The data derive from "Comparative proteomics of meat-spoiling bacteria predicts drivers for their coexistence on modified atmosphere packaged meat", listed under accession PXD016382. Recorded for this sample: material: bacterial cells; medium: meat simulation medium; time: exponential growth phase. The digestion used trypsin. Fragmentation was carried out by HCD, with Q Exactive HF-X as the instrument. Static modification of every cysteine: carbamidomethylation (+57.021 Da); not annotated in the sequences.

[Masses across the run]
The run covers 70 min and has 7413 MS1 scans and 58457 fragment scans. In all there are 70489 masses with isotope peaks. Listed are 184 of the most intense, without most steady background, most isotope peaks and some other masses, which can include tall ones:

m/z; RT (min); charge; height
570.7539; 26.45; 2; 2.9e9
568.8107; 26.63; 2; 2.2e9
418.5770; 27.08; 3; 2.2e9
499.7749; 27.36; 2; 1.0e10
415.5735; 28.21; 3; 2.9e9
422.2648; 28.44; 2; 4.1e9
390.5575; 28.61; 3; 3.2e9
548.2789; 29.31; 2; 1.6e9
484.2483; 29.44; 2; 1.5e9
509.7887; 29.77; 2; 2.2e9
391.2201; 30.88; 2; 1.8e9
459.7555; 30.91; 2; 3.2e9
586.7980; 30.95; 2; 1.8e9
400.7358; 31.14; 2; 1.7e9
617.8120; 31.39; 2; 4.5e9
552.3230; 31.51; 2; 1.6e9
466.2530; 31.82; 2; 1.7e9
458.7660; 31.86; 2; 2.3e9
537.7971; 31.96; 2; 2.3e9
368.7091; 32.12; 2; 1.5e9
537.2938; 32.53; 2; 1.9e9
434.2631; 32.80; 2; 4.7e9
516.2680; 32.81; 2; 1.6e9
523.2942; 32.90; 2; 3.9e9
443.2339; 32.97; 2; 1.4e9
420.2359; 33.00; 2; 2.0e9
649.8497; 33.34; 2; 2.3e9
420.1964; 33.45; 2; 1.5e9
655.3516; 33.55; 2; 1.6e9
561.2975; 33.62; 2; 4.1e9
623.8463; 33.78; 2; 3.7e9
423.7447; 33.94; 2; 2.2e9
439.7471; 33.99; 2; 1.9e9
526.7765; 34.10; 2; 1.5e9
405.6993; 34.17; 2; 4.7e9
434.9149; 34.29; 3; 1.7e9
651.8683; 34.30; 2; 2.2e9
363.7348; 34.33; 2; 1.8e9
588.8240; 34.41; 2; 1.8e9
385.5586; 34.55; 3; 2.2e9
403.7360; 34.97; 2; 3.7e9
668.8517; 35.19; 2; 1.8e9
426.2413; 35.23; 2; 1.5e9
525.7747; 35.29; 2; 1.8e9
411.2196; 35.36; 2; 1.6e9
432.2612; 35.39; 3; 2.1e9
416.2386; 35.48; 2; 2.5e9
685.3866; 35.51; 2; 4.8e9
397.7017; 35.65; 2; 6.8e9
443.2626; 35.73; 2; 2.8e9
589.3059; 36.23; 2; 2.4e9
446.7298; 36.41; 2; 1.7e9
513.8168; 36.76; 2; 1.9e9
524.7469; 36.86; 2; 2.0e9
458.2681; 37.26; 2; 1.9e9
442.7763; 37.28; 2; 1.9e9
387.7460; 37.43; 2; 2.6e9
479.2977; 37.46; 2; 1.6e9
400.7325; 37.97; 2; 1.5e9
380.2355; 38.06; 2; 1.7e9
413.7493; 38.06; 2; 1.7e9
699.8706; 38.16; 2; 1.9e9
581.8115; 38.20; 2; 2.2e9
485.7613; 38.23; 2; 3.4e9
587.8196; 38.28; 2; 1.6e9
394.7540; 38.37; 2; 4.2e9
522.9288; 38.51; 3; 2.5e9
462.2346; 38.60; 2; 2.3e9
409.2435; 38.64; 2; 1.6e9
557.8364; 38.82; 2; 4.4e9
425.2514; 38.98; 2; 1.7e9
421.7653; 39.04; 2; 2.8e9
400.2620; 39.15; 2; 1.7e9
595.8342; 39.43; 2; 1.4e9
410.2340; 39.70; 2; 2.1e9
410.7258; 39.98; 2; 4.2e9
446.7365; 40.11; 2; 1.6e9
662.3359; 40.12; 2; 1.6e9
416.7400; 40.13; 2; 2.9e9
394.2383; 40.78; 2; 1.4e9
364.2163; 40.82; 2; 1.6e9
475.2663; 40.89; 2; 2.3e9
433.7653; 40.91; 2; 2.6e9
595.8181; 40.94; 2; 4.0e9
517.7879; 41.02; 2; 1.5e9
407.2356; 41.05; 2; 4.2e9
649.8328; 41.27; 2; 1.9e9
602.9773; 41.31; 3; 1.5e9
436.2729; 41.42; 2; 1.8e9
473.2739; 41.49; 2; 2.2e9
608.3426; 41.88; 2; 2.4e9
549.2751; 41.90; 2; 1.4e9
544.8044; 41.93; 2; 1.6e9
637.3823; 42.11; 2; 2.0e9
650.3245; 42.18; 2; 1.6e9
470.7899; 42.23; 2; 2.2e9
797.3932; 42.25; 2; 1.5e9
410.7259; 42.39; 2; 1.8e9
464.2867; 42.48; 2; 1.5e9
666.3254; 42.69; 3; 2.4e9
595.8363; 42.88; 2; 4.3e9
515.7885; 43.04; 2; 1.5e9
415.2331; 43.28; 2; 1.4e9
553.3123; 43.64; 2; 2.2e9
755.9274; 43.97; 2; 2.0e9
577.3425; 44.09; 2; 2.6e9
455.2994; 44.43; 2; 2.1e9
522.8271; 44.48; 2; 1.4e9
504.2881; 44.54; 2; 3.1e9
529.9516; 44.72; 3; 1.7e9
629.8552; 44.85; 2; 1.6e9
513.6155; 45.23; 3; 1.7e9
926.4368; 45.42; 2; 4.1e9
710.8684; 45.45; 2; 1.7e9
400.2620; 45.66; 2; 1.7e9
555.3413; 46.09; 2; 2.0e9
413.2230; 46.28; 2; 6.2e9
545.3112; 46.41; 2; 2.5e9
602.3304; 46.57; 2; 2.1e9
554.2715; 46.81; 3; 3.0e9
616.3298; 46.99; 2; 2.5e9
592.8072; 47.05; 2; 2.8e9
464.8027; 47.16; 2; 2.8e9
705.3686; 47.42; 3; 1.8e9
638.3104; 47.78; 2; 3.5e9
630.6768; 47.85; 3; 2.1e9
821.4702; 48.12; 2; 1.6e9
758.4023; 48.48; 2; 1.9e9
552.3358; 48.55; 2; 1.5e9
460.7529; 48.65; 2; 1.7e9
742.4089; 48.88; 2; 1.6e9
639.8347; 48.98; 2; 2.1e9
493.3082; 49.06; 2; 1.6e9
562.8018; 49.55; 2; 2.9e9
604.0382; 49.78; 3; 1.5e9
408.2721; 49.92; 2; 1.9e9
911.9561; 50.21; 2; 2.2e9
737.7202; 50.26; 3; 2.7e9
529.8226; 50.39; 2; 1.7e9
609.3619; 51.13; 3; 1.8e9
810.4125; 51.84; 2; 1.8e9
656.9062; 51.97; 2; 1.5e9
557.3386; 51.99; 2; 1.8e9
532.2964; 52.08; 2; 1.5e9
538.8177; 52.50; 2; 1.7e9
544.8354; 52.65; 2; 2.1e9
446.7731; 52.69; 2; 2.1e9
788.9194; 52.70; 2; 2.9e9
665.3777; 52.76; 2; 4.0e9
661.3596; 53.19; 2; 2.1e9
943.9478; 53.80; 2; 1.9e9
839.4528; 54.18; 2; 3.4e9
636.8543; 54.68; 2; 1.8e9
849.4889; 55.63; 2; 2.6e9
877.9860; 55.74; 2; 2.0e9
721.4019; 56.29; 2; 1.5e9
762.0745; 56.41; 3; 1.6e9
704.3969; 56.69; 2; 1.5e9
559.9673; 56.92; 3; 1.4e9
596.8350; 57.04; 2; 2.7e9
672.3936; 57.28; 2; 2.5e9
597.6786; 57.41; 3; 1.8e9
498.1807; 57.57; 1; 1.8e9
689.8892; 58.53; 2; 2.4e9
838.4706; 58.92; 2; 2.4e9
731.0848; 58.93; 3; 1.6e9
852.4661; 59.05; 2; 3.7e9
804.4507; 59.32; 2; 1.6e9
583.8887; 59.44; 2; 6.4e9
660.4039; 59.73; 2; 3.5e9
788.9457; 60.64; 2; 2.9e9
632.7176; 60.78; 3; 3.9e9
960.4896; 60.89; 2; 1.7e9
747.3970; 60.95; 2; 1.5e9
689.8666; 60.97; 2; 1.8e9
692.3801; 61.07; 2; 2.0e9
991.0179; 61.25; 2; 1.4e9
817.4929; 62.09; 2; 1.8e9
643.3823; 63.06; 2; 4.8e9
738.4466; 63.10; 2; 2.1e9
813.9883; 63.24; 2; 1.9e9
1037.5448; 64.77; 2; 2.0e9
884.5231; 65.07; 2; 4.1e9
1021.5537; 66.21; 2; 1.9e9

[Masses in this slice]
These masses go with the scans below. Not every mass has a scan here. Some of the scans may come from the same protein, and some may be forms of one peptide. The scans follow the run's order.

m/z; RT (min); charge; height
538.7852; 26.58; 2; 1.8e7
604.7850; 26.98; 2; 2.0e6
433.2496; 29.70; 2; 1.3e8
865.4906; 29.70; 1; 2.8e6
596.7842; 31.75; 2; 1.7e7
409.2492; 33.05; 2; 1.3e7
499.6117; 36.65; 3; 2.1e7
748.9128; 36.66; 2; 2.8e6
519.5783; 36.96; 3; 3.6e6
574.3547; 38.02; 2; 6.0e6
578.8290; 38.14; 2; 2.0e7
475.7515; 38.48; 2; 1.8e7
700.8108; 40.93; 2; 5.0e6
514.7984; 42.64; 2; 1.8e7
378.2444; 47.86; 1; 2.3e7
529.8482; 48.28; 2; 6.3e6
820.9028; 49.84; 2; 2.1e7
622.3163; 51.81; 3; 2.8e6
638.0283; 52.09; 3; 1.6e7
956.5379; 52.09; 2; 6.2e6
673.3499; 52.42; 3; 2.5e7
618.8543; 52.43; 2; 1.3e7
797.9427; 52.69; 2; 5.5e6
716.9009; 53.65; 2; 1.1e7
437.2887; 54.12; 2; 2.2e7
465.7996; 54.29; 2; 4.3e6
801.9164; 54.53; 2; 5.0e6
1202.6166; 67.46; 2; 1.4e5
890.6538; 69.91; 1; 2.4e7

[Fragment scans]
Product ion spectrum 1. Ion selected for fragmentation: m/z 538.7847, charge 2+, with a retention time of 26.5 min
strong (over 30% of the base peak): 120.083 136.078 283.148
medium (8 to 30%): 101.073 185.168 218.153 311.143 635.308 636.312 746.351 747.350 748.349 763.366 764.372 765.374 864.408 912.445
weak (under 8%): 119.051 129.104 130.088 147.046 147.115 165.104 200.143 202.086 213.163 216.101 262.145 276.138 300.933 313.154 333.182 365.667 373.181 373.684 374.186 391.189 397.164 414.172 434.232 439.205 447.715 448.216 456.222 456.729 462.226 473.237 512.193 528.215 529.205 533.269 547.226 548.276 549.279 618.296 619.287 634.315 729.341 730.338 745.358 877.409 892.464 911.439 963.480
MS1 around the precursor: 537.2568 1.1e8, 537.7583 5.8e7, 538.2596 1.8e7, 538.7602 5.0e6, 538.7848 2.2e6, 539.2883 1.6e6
Interpreted peaks:
y1 +K 147.12
y2 +D 262.15
y3 +E 391.19
y4 +A 462.23
y5 +A 533.27
y6 +T 634.32
y7 +E 763.37
y8 +T 864.41
y9 +V 963.48
b2 +IV 213.16
y1-H2O 129.10
y1-NH3 130.09
y3-H2O 373.18
y9-H2O++ 473.24
b9-H2O 912.45
a2 185.17
Best candidate: IVTETAAEDK
Confidence: 0.99
Other contenders: none
Likely interfering peptide: YFQSNTDAK [z=2] - y2 218.15, b2 311.14, y3 333.18, y4 434.23, b3 439.21, y5 548.28, y6 635.31

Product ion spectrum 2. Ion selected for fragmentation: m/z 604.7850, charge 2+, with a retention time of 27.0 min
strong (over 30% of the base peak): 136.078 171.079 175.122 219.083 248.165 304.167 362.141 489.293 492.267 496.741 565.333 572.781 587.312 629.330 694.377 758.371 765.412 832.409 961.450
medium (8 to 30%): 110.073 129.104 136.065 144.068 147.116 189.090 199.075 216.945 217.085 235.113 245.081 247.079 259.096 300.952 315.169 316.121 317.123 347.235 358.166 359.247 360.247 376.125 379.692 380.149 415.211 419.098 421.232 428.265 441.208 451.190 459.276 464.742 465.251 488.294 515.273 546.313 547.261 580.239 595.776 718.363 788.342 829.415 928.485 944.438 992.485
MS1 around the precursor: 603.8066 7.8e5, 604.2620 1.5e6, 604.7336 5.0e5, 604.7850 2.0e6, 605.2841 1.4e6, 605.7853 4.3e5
Interpreted peaks:
y1 +R 175.12
y3 +VM[+15.9949] 421.23
y4 +A 492.27
y5 +H 629.33
y5++ 315.17
y6 +E 758.37
y6++ 379.69
y7 +A 829.42
y7++ 415.21
y8 +Y 992.49
y8++ 496.74
y9++ +T 547.26
b2 +DT 217.09
b3 +Y 380.15
b4 +A 451.19
b5 +E 580.24
b7 +HA 788.34
y4-CH4SO 428.27
y5-CH4SO 565.33
y6-CH4SO 694.38
y7-CH4SO 765.41
y8-CH4SO++ 464.74
b2-H2O 199.08
b3-H2O 362.14
a2 189.09
parent-CH4SO++ 572.78
parent-H2O++ 595.78
Imm-H 110.07
Imm-Y 136.08
Best candidate: DTYAEHAVM[+15.9949]R
Confidence: 0.90
Other contenders: none

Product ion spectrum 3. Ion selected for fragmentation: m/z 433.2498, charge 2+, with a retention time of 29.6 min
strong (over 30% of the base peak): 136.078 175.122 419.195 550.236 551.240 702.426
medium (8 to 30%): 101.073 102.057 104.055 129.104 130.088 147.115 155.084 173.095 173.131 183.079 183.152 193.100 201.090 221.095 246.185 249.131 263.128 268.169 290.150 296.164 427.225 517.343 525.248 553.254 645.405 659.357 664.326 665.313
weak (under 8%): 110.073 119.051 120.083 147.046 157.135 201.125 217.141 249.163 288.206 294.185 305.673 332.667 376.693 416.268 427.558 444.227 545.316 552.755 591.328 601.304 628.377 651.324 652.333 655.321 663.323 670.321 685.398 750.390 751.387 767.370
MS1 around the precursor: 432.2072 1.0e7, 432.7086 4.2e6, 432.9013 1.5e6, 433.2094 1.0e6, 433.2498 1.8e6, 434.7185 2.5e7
Interpreted peaks:
y1 +K 147.12
y2 +V 246.19
y5 +SAI 517.34
y6 +Q 645.41
y7 +G 702.43
b2 +YG 221.10
y1-H2O 129.10
y1-NH3 130.09
y6-NH3 628.38
y7-NH3 685.40
a2 193.10
Imm-Q 101.07
Imm-Y 136.08
Best candidate: YGQSAIVK
Confidence: 0.99
Other contenders: none

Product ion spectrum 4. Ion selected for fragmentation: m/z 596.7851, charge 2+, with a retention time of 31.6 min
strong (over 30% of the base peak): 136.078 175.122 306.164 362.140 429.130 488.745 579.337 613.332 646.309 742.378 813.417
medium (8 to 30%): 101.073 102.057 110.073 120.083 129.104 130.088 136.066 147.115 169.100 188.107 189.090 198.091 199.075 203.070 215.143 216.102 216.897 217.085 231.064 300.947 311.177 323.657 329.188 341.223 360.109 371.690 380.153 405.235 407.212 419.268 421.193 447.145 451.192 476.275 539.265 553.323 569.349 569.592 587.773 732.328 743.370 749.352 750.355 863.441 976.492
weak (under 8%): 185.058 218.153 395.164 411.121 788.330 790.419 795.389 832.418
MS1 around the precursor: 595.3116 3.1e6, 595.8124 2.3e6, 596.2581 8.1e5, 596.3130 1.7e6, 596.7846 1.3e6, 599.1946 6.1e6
Compared with scan 2, this peptide measures about 16.00 Da lighter. Recurring here: scan 2's b2, b3, b4, b7 and y1. Shifted by that mass, divided by the ion's charge: that scan's y3 to 405.24, y4 to 476.28, y5 to 613.33, y6 to 742.38, y6++ to 371.69.
Interpreted peaks:
y1 +R 175.12
y2 +M 306.16
y3 +V 405.24
y4 +A 476.28
y5 +H 613.33
y6 +E 742.38
y6++ 371.69
y7 +A 813.42
y7++ 407.21
y8 +Y 976.49
y8++ 488.75
y9++ +T 539.27
b2 +DT 217.09
b3 +Y 380.15
b4 +A 451.19
b7 +EHA 788.33
b2-H2O 199.08
b3-H2O 362.14
a2 189.09
parent-H2O++ 587.77
Imm-E 102.06
Imm-H 110.07
Imm-Y 136.08
Best candidate: DTYAEHAVMR
Confidence: 0.99
Other contenders: none

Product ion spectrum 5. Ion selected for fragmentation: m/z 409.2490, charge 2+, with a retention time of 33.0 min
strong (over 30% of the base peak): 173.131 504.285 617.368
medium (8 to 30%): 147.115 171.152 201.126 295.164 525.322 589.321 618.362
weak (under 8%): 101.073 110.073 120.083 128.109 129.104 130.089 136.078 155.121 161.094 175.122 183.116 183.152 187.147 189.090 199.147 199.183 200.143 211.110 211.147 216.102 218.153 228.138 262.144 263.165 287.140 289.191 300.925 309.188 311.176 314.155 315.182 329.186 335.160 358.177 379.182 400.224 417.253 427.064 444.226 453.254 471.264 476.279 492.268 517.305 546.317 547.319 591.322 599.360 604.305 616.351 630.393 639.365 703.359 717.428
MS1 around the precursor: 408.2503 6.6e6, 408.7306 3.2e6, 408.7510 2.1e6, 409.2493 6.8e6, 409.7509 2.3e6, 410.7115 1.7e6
Interpreted peaks:
y1 +K 147.12
y2 +A 218.15
y3 +A 289.19
y4 +Q 417.25
y5 +S 504.29
y6 +I 617.37
y6++ 309.19
b2 +SL 201.13
y1-H2O 129.10
y1-NH3 130.09
y2-H2O 200.14
y4-NH3 400.22
y6-H2O 599.36
b2-H2O 183.12
a2 173.13
int SQ 216.10
int SQA 287.14
int ISQ-H2O 311.18
int ISQ 329.19
int SQAA 358.18
Imm-Q 101.07
Best candidate: SLISQAAK
Confidence: 0.99
Other contenders: none

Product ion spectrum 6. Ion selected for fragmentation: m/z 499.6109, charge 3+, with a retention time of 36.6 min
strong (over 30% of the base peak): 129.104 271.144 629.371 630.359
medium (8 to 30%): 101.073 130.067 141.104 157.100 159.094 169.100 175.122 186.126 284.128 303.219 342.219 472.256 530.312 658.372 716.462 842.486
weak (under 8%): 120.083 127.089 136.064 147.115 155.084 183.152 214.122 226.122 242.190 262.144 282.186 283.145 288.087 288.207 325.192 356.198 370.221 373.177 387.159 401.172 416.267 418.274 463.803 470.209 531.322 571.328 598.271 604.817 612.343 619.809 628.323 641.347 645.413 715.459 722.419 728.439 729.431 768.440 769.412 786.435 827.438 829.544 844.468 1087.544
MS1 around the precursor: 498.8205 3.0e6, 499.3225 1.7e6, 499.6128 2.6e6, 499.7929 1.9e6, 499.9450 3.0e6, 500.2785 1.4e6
Interpreted peaks:
y1 +R 175.12
y2 +L 288.21
y3 +Q 416.27
y4 +N 530.31
y5 +Q 658.37
y6 +Q 786.44
y8 +DW 1087.54
y10++ +PA 628.32
b2 +IK 242.19
b6++ 356.20
y5-NH3 641.35
y6-NH3 769.41
y10-NH3++ 619.81
Imm-Q 101.07
Imm-W 159.09
Best candidate: IKPADWQQNQLR
Confidence: 0.99
Other contenders: none
Likely interfering peptide: GVNVPNASIK [z=2] - y1 147.12, b2 157.10, b3 271.14, y4 418.27, y6 629.37, y7 728.44, y8 842.49

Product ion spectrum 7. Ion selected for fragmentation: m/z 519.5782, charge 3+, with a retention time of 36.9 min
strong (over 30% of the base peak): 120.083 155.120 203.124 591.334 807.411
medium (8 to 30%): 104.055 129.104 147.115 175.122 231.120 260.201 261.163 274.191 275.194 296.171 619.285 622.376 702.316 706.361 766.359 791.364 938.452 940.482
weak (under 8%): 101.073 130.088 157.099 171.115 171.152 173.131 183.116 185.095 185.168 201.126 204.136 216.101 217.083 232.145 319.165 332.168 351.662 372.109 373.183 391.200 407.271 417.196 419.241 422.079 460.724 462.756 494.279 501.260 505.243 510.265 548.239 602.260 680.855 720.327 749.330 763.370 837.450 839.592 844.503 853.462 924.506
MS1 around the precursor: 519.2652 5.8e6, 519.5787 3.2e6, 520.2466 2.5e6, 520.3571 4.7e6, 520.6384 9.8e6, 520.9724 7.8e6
Interpreted peaks:
y1 +R 175.12
y3 +SE 391.20
y4 +N 505.24
y5 +N 619.29
y6 +F 766.36
b3 +RME 417.20
b4 +M 548.24
b6 +AT 720.33
b7 +A 791.36
y5-NH3 602.26
y6-NH3 749.33
b6-H2O 702.32
b6-H2O++ 351.66
a7 763.37
Imm-M 104.06
Imm-F 120.08
Best candidate: RMEMATAFNNSER
Confidence: 0.99
Other contenders: none
Likely interfering peptide: VMTDPYVGR [z=2] - b2 231.12, y2 232.15, b3 332.17, y4 494.28, y5 591.33, y6 706.36, y7 807.41, y8 938.45

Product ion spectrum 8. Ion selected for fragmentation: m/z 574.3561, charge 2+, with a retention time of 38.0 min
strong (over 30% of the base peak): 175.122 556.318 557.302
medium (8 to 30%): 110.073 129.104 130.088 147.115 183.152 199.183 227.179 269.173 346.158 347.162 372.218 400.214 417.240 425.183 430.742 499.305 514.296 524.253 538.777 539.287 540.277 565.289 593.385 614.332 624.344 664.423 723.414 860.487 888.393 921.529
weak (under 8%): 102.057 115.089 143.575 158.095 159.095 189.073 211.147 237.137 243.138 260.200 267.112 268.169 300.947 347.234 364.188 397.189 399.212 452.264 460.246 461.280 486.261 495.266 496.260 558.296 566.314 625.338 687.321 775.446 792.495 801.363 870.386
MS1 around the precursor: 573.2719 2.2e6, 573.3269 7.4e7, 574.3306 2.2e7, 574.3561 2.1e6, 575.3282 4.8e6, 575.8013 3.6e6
Interpreted peaks:
y1 +K 147.12
y5 593.39
y6 +A 664.42
y8 +EQ 921.53
b2 +IL 227.18
y1-H2O 129.10
y1-NH3 130.09
y8-H2O++ 452.26
a2 199.18
Imm-E 102.06
Imm-H 110.07
Best candidate: ILEQAPLHVK
Confidence: 0.90
Other contenders: none

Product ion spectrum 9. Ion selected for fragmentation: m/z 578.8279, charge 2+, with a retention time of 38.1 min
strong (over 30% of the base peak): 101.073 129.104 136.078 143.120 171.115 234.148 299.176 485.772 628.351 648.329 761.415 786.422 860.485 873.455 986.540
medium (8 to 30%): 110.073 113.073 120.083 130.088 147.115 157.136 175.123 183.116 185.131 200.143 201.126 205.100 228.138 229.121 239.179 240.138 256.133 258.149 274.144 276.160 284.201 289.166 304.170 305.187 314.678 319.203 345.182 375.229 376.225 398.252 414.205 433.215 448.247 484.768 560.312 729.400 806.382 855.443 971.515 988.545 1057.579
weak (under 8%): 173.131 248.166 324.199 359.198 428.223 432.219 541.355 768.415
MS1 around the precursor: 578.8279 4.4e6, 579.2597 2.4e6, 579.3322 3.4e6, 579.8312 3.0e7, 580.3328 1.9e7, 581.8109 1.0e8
Interpreted peaks:
y1 +R 175.12
y2 +N 289.17
y5 +PIE 628.35
y5++ 314.68
y6 +T 729.40
y7 +G 786.42
y8 +S 873.46
y9 +L 986.54
y10 +A 1057.58
b2 +VA 171.12
b3 +L 284.20
y7-H2O 768.42
y8-H2O 855.44
y8-H2O++ 428.22
y9-H2O++ 484.77
a2 143.12
int LSG-H2O 240.14
int GTP 256.13
int LSG 258.15
int LSGT 359.20
Best candidate: VALSGTPIENR
Confidence: 0.99
Other contenders: none

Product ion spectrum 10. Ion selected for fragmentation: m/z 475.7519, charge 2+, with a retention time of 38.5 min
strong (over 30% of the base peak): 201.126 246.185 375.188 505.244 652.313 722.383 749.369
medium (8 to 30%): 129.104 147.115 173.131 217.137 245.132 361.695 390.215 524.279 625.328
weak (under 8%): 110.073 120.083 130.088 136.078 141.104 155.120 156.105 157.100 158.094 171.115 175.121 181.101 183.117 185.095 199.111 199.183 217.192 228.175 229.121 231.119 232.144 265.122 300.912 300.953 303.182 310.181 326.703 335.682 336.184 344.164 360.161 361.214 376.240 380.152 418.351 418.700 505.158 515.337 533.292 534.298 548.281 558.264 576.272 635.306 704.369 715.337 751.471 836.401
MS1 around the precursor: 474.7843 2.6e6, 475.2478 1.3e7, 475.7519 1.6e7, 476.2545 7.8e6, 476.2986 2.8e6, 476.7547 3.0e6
Interpreted peaks:
y1 +K 147.12
y2 +V 246.19
y3 +D 361.21
y4 +Y 524.28
y5 +T 625.33
y6 +P 722.38
y6++ 361.70
b2 +DI 229.12
y1-H2O 129.10
y1-NH3 130.09
y2-H2O 228.18
y6-H2O 704.37
a2 201.13
int TYD 380.15
int PTYDV 576.27
Imm-Y 136.08
Best candidate: DIPTYDVK
Confidence: 0.98
Other contenders: none
Likely interfering peptide: ISPFDSAGR [z=2] - y1 175.12, y2 232.14, y3 303.18, y4 390.22, y5 505.24, y6 652.31, y7 749.37, y8 836.40

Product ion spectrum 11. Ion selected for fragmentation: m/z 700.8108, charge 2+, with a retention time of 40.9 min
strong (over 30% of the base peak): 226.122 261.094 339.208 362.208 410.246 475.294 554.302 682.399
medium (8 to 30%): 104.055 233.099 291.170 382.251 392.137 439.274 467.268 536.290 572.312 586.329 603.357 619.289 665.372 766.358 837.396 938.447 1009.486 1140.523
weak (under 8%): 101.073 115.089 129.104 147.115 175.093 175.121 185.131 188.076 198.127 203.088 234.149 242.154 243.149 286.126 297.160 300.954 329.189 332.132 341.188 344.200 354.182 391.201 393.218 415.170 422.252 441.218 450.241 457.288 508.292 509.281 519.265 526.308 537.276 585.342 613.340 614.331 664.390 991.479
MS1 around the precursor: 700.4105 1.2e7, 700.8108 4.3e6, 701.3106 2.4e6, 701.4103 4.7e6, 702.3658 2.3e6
Relative to scan 7, the neutral mass is about 156.11 Da lighter. Shared peaks include scan 7's y1, y3, y5 and y6. Moved by the same mass: that scan's b3 to 261.09 (b2 here), b4 to 392.14 (b3 here).
Interpreted peaks:
y1 +R 175.12
y3 +SE 391.20
y5 +NN 619.29
y6 +F 766.36
y7 +A 837.40
y8 +T 938.45
y9 +A 1009.49
y10 +M 1140.52
b2 +ME 261.09
b3 +M 392.14
y9-H2O 991.48
a2 233.10
int EMA 332.13
Imm-M 104.06
Best candidate: MEMATAFNNSER
Confidence: 0.99
Other contenders: none

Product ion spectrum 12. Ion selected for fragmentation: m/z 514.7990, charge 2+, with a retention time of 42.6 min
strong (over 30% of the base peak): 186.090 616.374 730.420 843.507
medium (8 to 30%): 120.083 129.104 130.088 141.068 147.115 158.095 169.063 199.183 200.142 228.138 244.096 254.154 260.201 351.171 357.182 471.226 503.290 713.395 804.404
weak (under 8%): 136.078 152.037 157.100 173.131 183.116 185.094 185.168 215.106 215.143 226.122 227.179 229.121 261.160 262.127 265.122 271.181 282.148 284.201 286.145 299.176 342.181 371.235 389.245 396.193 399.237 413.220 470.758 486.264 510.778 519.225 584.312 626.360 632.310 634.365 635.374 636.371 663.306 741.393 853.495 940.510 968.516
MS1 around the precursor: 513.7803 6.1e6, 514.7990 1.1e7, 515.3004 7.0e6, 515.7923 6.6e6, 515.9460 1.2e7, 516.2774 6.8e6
Interpreted peaks:
y1 +K 147.12
y2 +L 260.20
y3 +E 389.25
y4 +N 503.29
y5 +I 616.37
y6 +N 730.42
y7 +I 843.51
b2 +AN 186.09
b3 +I 299.18
b4 +N 413.22
y1-H2O 129.10
y1-NH3 130.09
y3-H2O 371.24
y4-NH3 486.26
y6-NH3 713.40
b2-NH3 169.06
b3-NH3 282.15
b4-NH3 396.19
a2 158.10
a3 271.18
int NI-CO 200.14
int NI 228.14
int NE 244.10
int NIN 342.18
int INE 357.18
int NINE 471.23
Best candidate: ANININELK
Confidence: 0.99
Other contenders: none

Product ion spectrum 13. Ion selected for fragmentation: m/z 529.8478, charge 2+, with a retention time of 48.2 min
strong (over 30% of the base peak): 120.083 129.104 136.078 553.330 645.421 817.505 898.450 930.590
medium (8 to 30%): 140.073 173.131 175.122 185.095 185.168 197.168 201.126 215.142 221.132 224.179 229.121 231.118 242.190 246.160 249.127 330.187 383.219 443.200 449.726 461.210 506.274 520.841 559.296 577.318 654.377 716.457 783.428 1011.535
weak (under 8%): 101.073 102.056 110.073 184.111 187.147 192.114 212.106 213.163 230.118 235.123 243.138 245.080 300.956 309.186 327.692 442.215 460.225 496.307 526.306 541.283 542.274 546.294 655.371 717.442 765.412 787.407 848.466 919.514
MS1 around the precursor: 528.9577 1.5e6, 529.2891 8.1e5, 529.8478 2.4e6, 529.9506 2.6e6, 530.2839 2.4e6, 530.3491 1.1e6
Interpreted peaks:
y1 +R 175.12
y5 645.42
y6 +A 716.46
y7 +T 817.51
y8 +L 930.59
b2 +KL 242.19
b2-H2O 224.18
parent-H2O++ 520.84
Imm-F 120.08
Best candidate: KLTAPFILR
Confidence: 0.99
Other contenders: none

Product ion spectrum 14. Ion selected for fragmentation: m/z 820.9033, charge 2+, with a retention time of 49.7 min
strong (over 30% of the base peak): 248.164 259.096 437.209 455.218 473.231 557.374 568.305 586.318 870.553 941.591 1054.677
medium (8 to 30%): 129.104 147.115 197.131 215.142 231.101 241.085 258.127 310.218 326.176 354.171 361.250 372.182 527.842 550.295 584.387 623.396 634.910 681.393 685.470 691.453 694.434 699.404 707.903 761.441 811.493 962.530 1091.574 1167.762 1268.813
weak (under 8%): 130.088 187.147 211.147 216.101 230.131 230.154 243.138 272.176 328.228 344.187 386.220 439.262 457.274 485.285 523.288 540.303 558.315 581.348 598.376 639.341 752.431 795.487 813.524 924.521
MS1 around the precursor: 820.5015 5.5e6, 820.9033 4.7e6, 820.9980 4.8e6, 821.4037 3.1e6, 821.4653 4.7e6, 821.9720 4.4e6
Interpreted peaks:
y2 +PR 272.18
y3 +N 386.22
y4 +V 485.29
y5 +I 598.38
y6 +Y 761.44
b2 +AW 258.13
y5-NH3 581.35
a2 230.13
Best candidate: AWENDTYYIVNPR
Confidence: 0.90
Other contenders: none

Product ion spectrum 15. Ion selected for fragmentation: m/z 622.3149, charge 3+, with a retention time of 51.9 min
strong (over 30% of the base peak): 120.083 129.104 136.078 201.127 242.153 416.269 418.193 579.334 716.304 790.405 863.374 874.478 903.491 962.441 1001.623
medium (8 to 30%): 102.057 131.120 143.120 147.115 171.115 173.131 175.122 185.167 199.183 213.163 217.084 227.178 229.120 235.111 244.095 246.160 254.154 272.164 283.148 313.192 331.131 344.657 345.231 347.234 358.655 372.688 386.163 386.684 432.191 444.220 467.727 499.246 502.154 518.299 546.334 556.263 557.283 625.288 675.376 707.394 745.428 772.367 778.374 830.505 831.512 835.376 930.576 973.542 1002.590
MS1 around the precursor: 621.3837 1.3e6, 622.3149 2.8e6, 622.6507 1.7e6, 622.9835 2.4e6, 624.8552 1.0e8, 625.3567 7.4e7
Interpreted peaks:
y1 +K 147.12
y3 +SL 347.23
y5 +AQ 546.33
y6 +E 675.38
y7 +D 790.41
y8 +L 903.49
b3 +[-17.0265]-QHH 386.16
b4 +L 499.25
b6 +GC 716.30
b6++ 358.66
b7 +F 863.37
b7++ 432.19
b8 +V 962.44
y1-H2O 129.10
a7 835.38
Imm-E 102.06
Imm-F 120.08
Best candidate: [-17.0265]-QHHLGCFVLDEAQSLK
Confidence: 0.99
Other contenders: none

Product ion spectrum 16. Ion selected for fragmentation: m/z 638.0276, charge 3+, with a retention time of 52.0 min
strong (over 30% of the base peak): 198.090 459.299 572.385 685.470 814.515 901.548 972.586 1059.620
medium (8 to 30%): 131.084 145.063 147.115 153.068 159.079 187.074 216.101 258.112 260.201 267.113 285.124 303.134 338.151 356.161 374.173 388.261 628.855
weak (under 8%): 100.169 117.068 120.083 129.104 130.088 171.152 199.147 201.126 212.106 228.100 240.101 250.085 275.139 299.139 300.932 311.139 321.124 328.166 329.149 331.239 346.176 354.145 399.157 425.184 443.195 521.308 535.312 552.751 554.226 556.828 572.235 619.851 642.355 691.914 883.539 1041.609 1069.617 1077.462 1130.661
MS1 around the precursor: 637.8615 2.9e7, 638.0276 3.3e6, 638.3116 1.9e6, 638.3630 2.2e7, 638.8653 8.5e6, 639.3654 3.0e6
Interpreted peaks:
y1 +K 147.12
y10 1069.62
y10++ 535.31
y13++ +SLL 691.91
y1-NH3 130.09
b4-H2O 399.16
Best candidate: ETGELSLLATTQHAIVTK
Confidence: 0.60
Other contenders: none

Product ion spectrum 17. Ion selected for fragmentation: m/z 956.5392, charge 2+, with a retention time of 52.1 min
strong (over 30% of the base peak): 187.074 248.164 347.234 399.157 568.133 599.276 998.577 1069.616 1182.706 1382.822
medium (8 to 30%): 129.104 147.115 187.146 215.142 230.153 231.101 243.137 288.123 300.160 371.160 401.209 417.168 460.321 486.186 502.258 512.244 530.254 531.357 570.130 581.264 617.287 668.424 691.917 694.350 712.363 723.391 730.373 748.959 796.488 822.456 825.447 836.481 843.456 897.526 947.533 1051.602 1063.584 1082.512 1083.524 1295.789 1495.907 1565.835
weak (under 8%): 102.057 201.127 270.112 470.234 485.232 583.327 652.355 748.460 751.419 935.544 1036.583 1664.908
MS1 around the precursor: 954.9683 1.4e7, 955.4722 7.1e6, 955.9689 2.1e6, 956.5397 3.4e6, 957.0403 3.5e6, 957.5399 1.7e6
Interpreted peaks:
y1 +K 147.12
y2 +T 248.16
y3 +V 347.23
y4 +I 460.32
y5 +A 531.36
y6 +H 668.42
y7 +Q 796.49
y8 +T 897.53
y9 +T 998.58
y10 +A 1069.62
y11 +L 1182.71
y12 +L 1295.79
y13 +S 1382.82
y13++ 691.92
y14 +L 1495.91
y14++ 748.46
b2 +ET 231.10
b3 +G 288.12
b4 +E 417.17
b5 +L 530.25
b6 +S 617.29
b7 +L 730.37
b8 +L 843.46
b15 1565.84
b16 +V 1664.91
y1-H2O 129.10
y2-H2O 230.15
y10-H2O 1051.60
b3-H2O 270.11
b4-H2O 399.16
b5-H2O 512.24
b6-H2O 599.28
b7-H2O 712.36
b8-H2O 825.45
a1 102.06
a5 502.26
parent-H2O++ 947.53
int GE 187.07
int LS 201.13
int EL-CO 215.14
int EL 243.14
int GEL 300.16
int TGEL 401.21
y14++ isotope 748.96
Best candidate: ETGELSLLATTQHAIVTK
Confidence: 0.99
Other contenders: none

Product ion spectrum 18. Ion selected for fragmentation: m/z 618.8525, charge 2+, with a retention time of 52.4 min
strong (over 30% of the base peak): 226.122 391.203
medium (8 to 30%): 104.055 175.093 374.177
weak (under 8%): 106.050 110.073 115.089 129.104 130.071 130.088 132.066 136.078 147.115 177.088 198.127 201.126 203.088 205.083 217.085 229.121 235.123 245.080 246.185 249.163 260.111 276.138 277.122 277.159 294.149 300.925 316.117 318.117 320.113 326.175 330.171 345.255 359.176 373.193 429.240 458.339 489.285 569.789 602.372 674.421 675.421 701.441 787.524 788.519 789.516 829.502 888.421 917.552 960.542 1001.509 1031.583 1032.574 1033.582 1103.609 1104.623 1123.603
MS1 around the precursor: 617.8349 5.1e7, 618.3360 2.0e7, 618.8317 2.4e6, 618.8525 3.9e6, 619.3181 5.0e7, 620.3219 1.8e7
Interpreted peaks:
y4 489.29
y5 +I 602.37
y6 +V 701.44
y7 +Q 829.50
y8 +M 960.54
y9 +Y 1123.60
b2 +IY 277.16
a2 249.16
Imm-M 104.06
Imm-Y 136.08
Best candidate: IYMQVINSLR
Confidence: 0.90
Other contenders: none
Likely interfering peptide: MADELSELVVK [z=2] - y1 147.12, b2 203.09, y2 246.19, b3 318.12, y3 345.26, y4 458.34, y6 674.42, y9 1031.58

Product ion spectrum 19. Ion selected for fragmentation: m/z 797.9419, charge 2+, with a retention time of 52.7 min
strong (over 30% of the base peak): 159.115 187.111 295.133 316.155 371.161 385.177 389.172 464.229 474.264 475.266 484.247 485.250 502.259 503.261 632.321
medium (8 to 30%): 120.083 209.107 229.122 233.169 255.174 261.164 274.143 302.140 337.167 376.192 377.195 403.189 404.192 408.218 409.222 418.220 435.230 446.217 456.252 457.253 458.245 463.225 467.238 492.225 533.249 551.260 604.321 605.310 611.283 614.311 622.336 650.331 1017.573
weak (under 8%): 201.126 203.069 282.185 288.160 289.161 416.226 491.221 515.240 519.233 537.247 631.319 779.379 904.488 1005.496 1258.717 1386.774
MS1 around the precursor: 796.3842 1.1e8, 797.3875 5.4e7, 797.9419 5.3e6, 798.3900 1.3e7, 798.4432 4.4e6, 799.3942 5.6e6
Interpreted peaks:
y8 904.49
y9 +L 1017.57
y11 +QI 1258.72
y12 +Q 1386.77
b2 +AH 209.11
b3 +Q 337.17
Best candidate: AHQQILTDLSELAR
Confidence: 0.90
Other contenders: none

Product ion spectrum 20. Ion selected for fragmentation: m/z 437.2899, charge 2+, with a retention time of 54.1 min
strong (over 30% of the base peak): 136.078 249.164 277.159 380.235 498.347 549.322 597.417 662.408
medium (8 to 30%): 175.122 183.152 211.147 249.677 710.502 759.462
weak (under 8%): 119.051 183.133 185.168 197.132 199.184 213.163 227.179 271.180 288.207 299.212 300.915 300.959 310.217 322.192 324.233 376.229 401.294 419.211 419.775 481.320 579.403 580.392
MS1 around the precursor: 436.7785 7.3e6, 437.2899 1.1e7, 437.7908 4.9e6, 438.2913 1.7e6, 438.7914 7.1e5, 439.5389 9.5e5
Interpreted peaks:
y1 +R 175.12
y2 +L 288.21
y3 +L 401.29
y4 +P 498.35
y4++ 249.68
y5 +V 597.42
y5++ 299.21
y6 +I 710.50
b2 +YI 277.16
b3 +V 376.23
y2-NH3 271.18
y4-NH3 481.32
y5-NH3 580.39
a2 249.16
int PL-CO 183.15
int IV-CO 185.17
int VP 197.13
int LL-CO 199.18
int PL 211.15
int IV 213.16
int LL 227.18
int IVP 310.22
int PLL 324.23
Imm-Y 136.08
Best candidate: YIVPLLR
Confidence: 0.99
Other contenders: none

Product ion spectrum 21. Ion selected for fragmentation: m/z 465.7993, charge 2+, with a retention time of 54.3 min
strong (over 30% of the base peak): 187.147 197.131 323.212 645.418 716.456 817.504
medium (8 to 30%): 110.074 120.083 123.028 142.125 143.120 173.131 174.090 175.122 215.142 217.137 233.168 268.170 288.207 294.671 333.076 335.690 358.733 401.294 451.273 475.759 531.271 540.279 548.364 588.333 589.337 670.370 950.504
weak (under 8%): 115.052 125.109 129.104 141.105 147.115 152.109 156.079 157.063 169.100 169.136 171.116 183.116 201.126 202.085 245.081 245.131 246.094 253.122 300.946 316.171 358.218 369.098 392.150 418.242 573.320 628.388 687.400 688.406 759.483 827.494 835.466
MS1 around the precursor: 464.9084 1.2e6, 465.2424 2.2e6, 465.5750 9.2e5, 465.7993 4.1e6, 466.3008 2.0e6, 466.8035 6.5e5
Compared with scan 13, this peptide measures about 128.10 Da lighter. The peaks in common include scan 13's y1, y5, y6 and y7.
Interpreted peaks:
y1 +R 175.12
y2 +L 288.21
y3 +I 401.29
y4 +F 548.36
y5 +P 645.42
y5++ 323.21
y6 +A 716.46
y6++ 358.73
y7 +T 817.50
b2 +LT 215.14
y5-NH3 628.39
b2-H2O 197.13
b3-H2O 268.17
a2 187.15
int AP-CO 141.11
int AP 169.10
int PF-CO 217.14
int PF 245.13
int APF 316.17
int PFI 358.22
Imm-F 120.08
Best candidate: LTAPFILR
Confidence: 0.99
Other contenders: none

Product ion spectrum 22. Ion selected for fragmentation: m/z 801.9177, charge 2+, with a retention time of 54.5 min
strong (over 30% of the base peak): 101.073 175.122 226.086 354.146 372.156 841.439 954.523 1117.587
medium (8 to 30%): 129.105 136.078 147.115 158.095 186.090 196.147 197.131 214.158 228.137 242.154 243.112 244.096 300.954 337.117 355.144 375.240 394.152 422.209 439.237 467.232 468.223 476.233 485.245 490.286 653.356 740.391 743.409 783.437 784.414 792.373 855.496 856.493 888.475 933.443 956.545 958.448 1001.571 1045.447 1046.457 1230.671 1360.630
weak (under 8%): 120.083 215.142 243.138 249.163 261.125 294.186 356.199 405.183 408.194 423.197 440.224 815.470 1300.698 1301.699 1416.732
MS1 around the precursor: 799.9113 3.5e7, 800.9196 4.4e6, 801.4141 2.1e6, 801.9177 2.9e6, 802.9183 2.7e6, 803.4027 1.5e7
Interpreted peaks:
y1 +R 175.12
y4 +AML 490.29
y5 +Y 653.36
y6 +S 740.39
y7 +T 841.44
y8 +I 954.52
y9 +Y 1117.59
y10 +I 1230.67
b2 +EN 244.10
b3 +Q 372.16
b4 +I 485.25
y1-NH3 158.10
b2-H2O 226.09
b3-H2O 354.15
b4-H2O 467.23
b4-NH3 468.22
int IT-H2O 197.13
int QI-CO 214.16
int IT 215.14
int QI 242.15
int NQ 243.11
int NQI 356.20
int TSYA 423.20
Imm-Q 101.07
Imm-Y 136.08
Best candidate: ENQIYITSYAMLR with an M+1 precursor
Confidence: 0.99
Other contenders: none

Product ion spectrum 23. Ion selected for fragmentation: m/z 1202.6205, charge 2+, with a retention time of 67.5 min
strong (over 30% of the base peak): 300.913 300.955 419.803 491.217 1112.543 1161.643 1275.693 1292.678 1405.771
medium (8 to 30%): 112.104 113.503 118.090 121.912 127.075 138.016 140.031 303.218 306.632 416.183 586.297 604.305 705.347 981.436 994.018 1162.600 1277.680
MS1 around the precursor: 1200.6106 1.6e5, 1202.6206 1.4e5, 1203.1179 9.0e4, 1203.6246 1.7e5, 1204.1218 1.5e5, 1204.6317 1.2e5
Interpreted peaks:
y2 +RK 303.22
y10 1161.64
y11 +M 1292.68
y12 +L 1405.77
b4 491.22
b5 +L 604.31
b6 +T 705.35
b9 +YML 1112.54
b5-H2O 586.30
b8-H2O 981.44
Best candidate: TPYELTYMLMPLFVSEADRK
Confidence: 0.90
Other contenders: none

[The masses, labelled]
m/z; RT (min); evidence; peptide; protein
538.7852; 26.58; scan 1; IVTETAAEDK; Putative SNF2 family N-terminal domain protein (A0A2X0QGL6)
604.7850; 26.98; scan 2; DTYAEHAVM[+15.9949]R; Putative SNF2 family N-terminal domain protein (A0A2X0QGL6)
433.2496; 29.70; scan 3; YGQSAIVK; yneP
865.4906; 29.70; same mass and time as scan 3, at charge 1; YGQSAIVK; yneP
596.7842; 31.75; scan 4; DTYAEHAVMR; Putative SNF2 family N-terminal domain protein (A0A2X0QGL6)
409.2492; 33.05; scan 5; SLISQAAK; Putative SNF2 family N-terminal domain protein (A0A2X0QGL6)
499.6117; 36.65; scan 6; IKPADWQQNQLR; Putative SNF2 family N-terminal domain protein (A0A2X0QGL6)
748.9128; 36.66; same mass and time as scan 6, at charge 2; IKPADWQQNQLR; Putative SNF2 family N-terminal domain protein (A0A2X0QGL6)
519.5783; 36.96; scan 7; RMEMATAFNNSER; Putative SNF2 family N-terminal domain protein (A0A2X0QGL6)
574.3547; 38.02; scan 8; ILEQAPLHVK; Putative SNF2 family N-terminal domain protein (A0A2X0QGL6)
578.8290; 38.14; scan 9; VALSGTPIENR; Putative SNF2 family N-terminal domain protein (A0A2X0QGL6)
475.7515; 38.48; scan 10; DIPTYDVK; Rod shape-determining protein RodA (A0A1D2LX78)
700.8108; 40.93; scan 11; MEMATAFNNSER; Putative SNF2 family N-terminal domain protein (A0A2X0QGL6)
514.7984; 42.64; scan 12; ANININELK; Putative SNF2 family N-terminal domain protein (A0A2X0QGL6)
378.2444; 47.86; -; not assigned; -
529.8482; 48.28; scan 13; KLTAPFILR; Putative SNF2 family N-terminal domain protein (A0A2X0QGL6)
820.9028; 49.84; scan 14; AWENDTYYIVNPR; Putative SNF2 family N-terminal domain protein (A0A2X0QGL6)
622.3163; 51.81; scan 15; [-17.0265]-QHHLGCFVLDEAQSLK; Putative SNF2 family N-terminal domain protein (A0A2X0QGL6)
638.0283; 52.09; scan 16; ETGELSLLATTQHAIVTK (uncertain); yneP, if the peptide is right
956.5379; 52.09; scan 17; ETGELSLLATTQHAIVTK; yneP
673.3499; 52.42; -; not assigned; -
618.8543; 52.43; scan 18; IYMQVINSLR; Putative SNF2 family N-terminal domain protein (A0A2X0QGL6)
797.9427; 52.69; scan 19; AHQQILTDLSELAR; Putative SNF2 family N-terminal domain protein (A0A2X0QGL6)
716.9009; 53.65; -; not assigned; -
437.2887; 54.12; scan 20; YIVPLLR; Putative SNF2 family N-terminal domain protein (A0A2X0QGL6)
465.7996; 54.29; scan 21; LTAPFILR; Putative SNF2 family N-terminal domain protein (A0A2X0QGL6)
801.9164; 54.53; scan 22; ENQIYITSYAMLR with an M+1 precursor; Putative SNF2 family N-terminal domain protein (A0A2X0QGL6)
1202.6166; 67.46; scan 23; TPYELTYMLMPLFVSEADRK; Putative SNF2 family N-terminal domain protein (A0A2X0QGL6)
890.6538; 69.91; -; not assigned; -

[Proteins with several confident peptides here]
- Scans 1, 2, 4, 5, 6, 7, 8, 9, 11, 12, 13, 14, 15, 18, 19, 20, 21, 22 and 23: 18 peptides of Putative SNF2 family N-terminal domain protein (BTBSAS_190028, A0A2X0QGL6). These scans cover residues 106-125, 151-163, 176-189, 397-416, 435-441, 529-540, 685-697, 705-720, 724-731, 739-749, 781-789, 818-827, 877-886, 924-936 and 1023-1031 of its 1041 residues.
- Scans 3 and 17: 2 peptides of Acyl-CoA thioesterase (yneP, A0A1D2KRE0). These scans cover residues 71-78 and 99-116 of its 140 residues. Scan 16 may belong here too.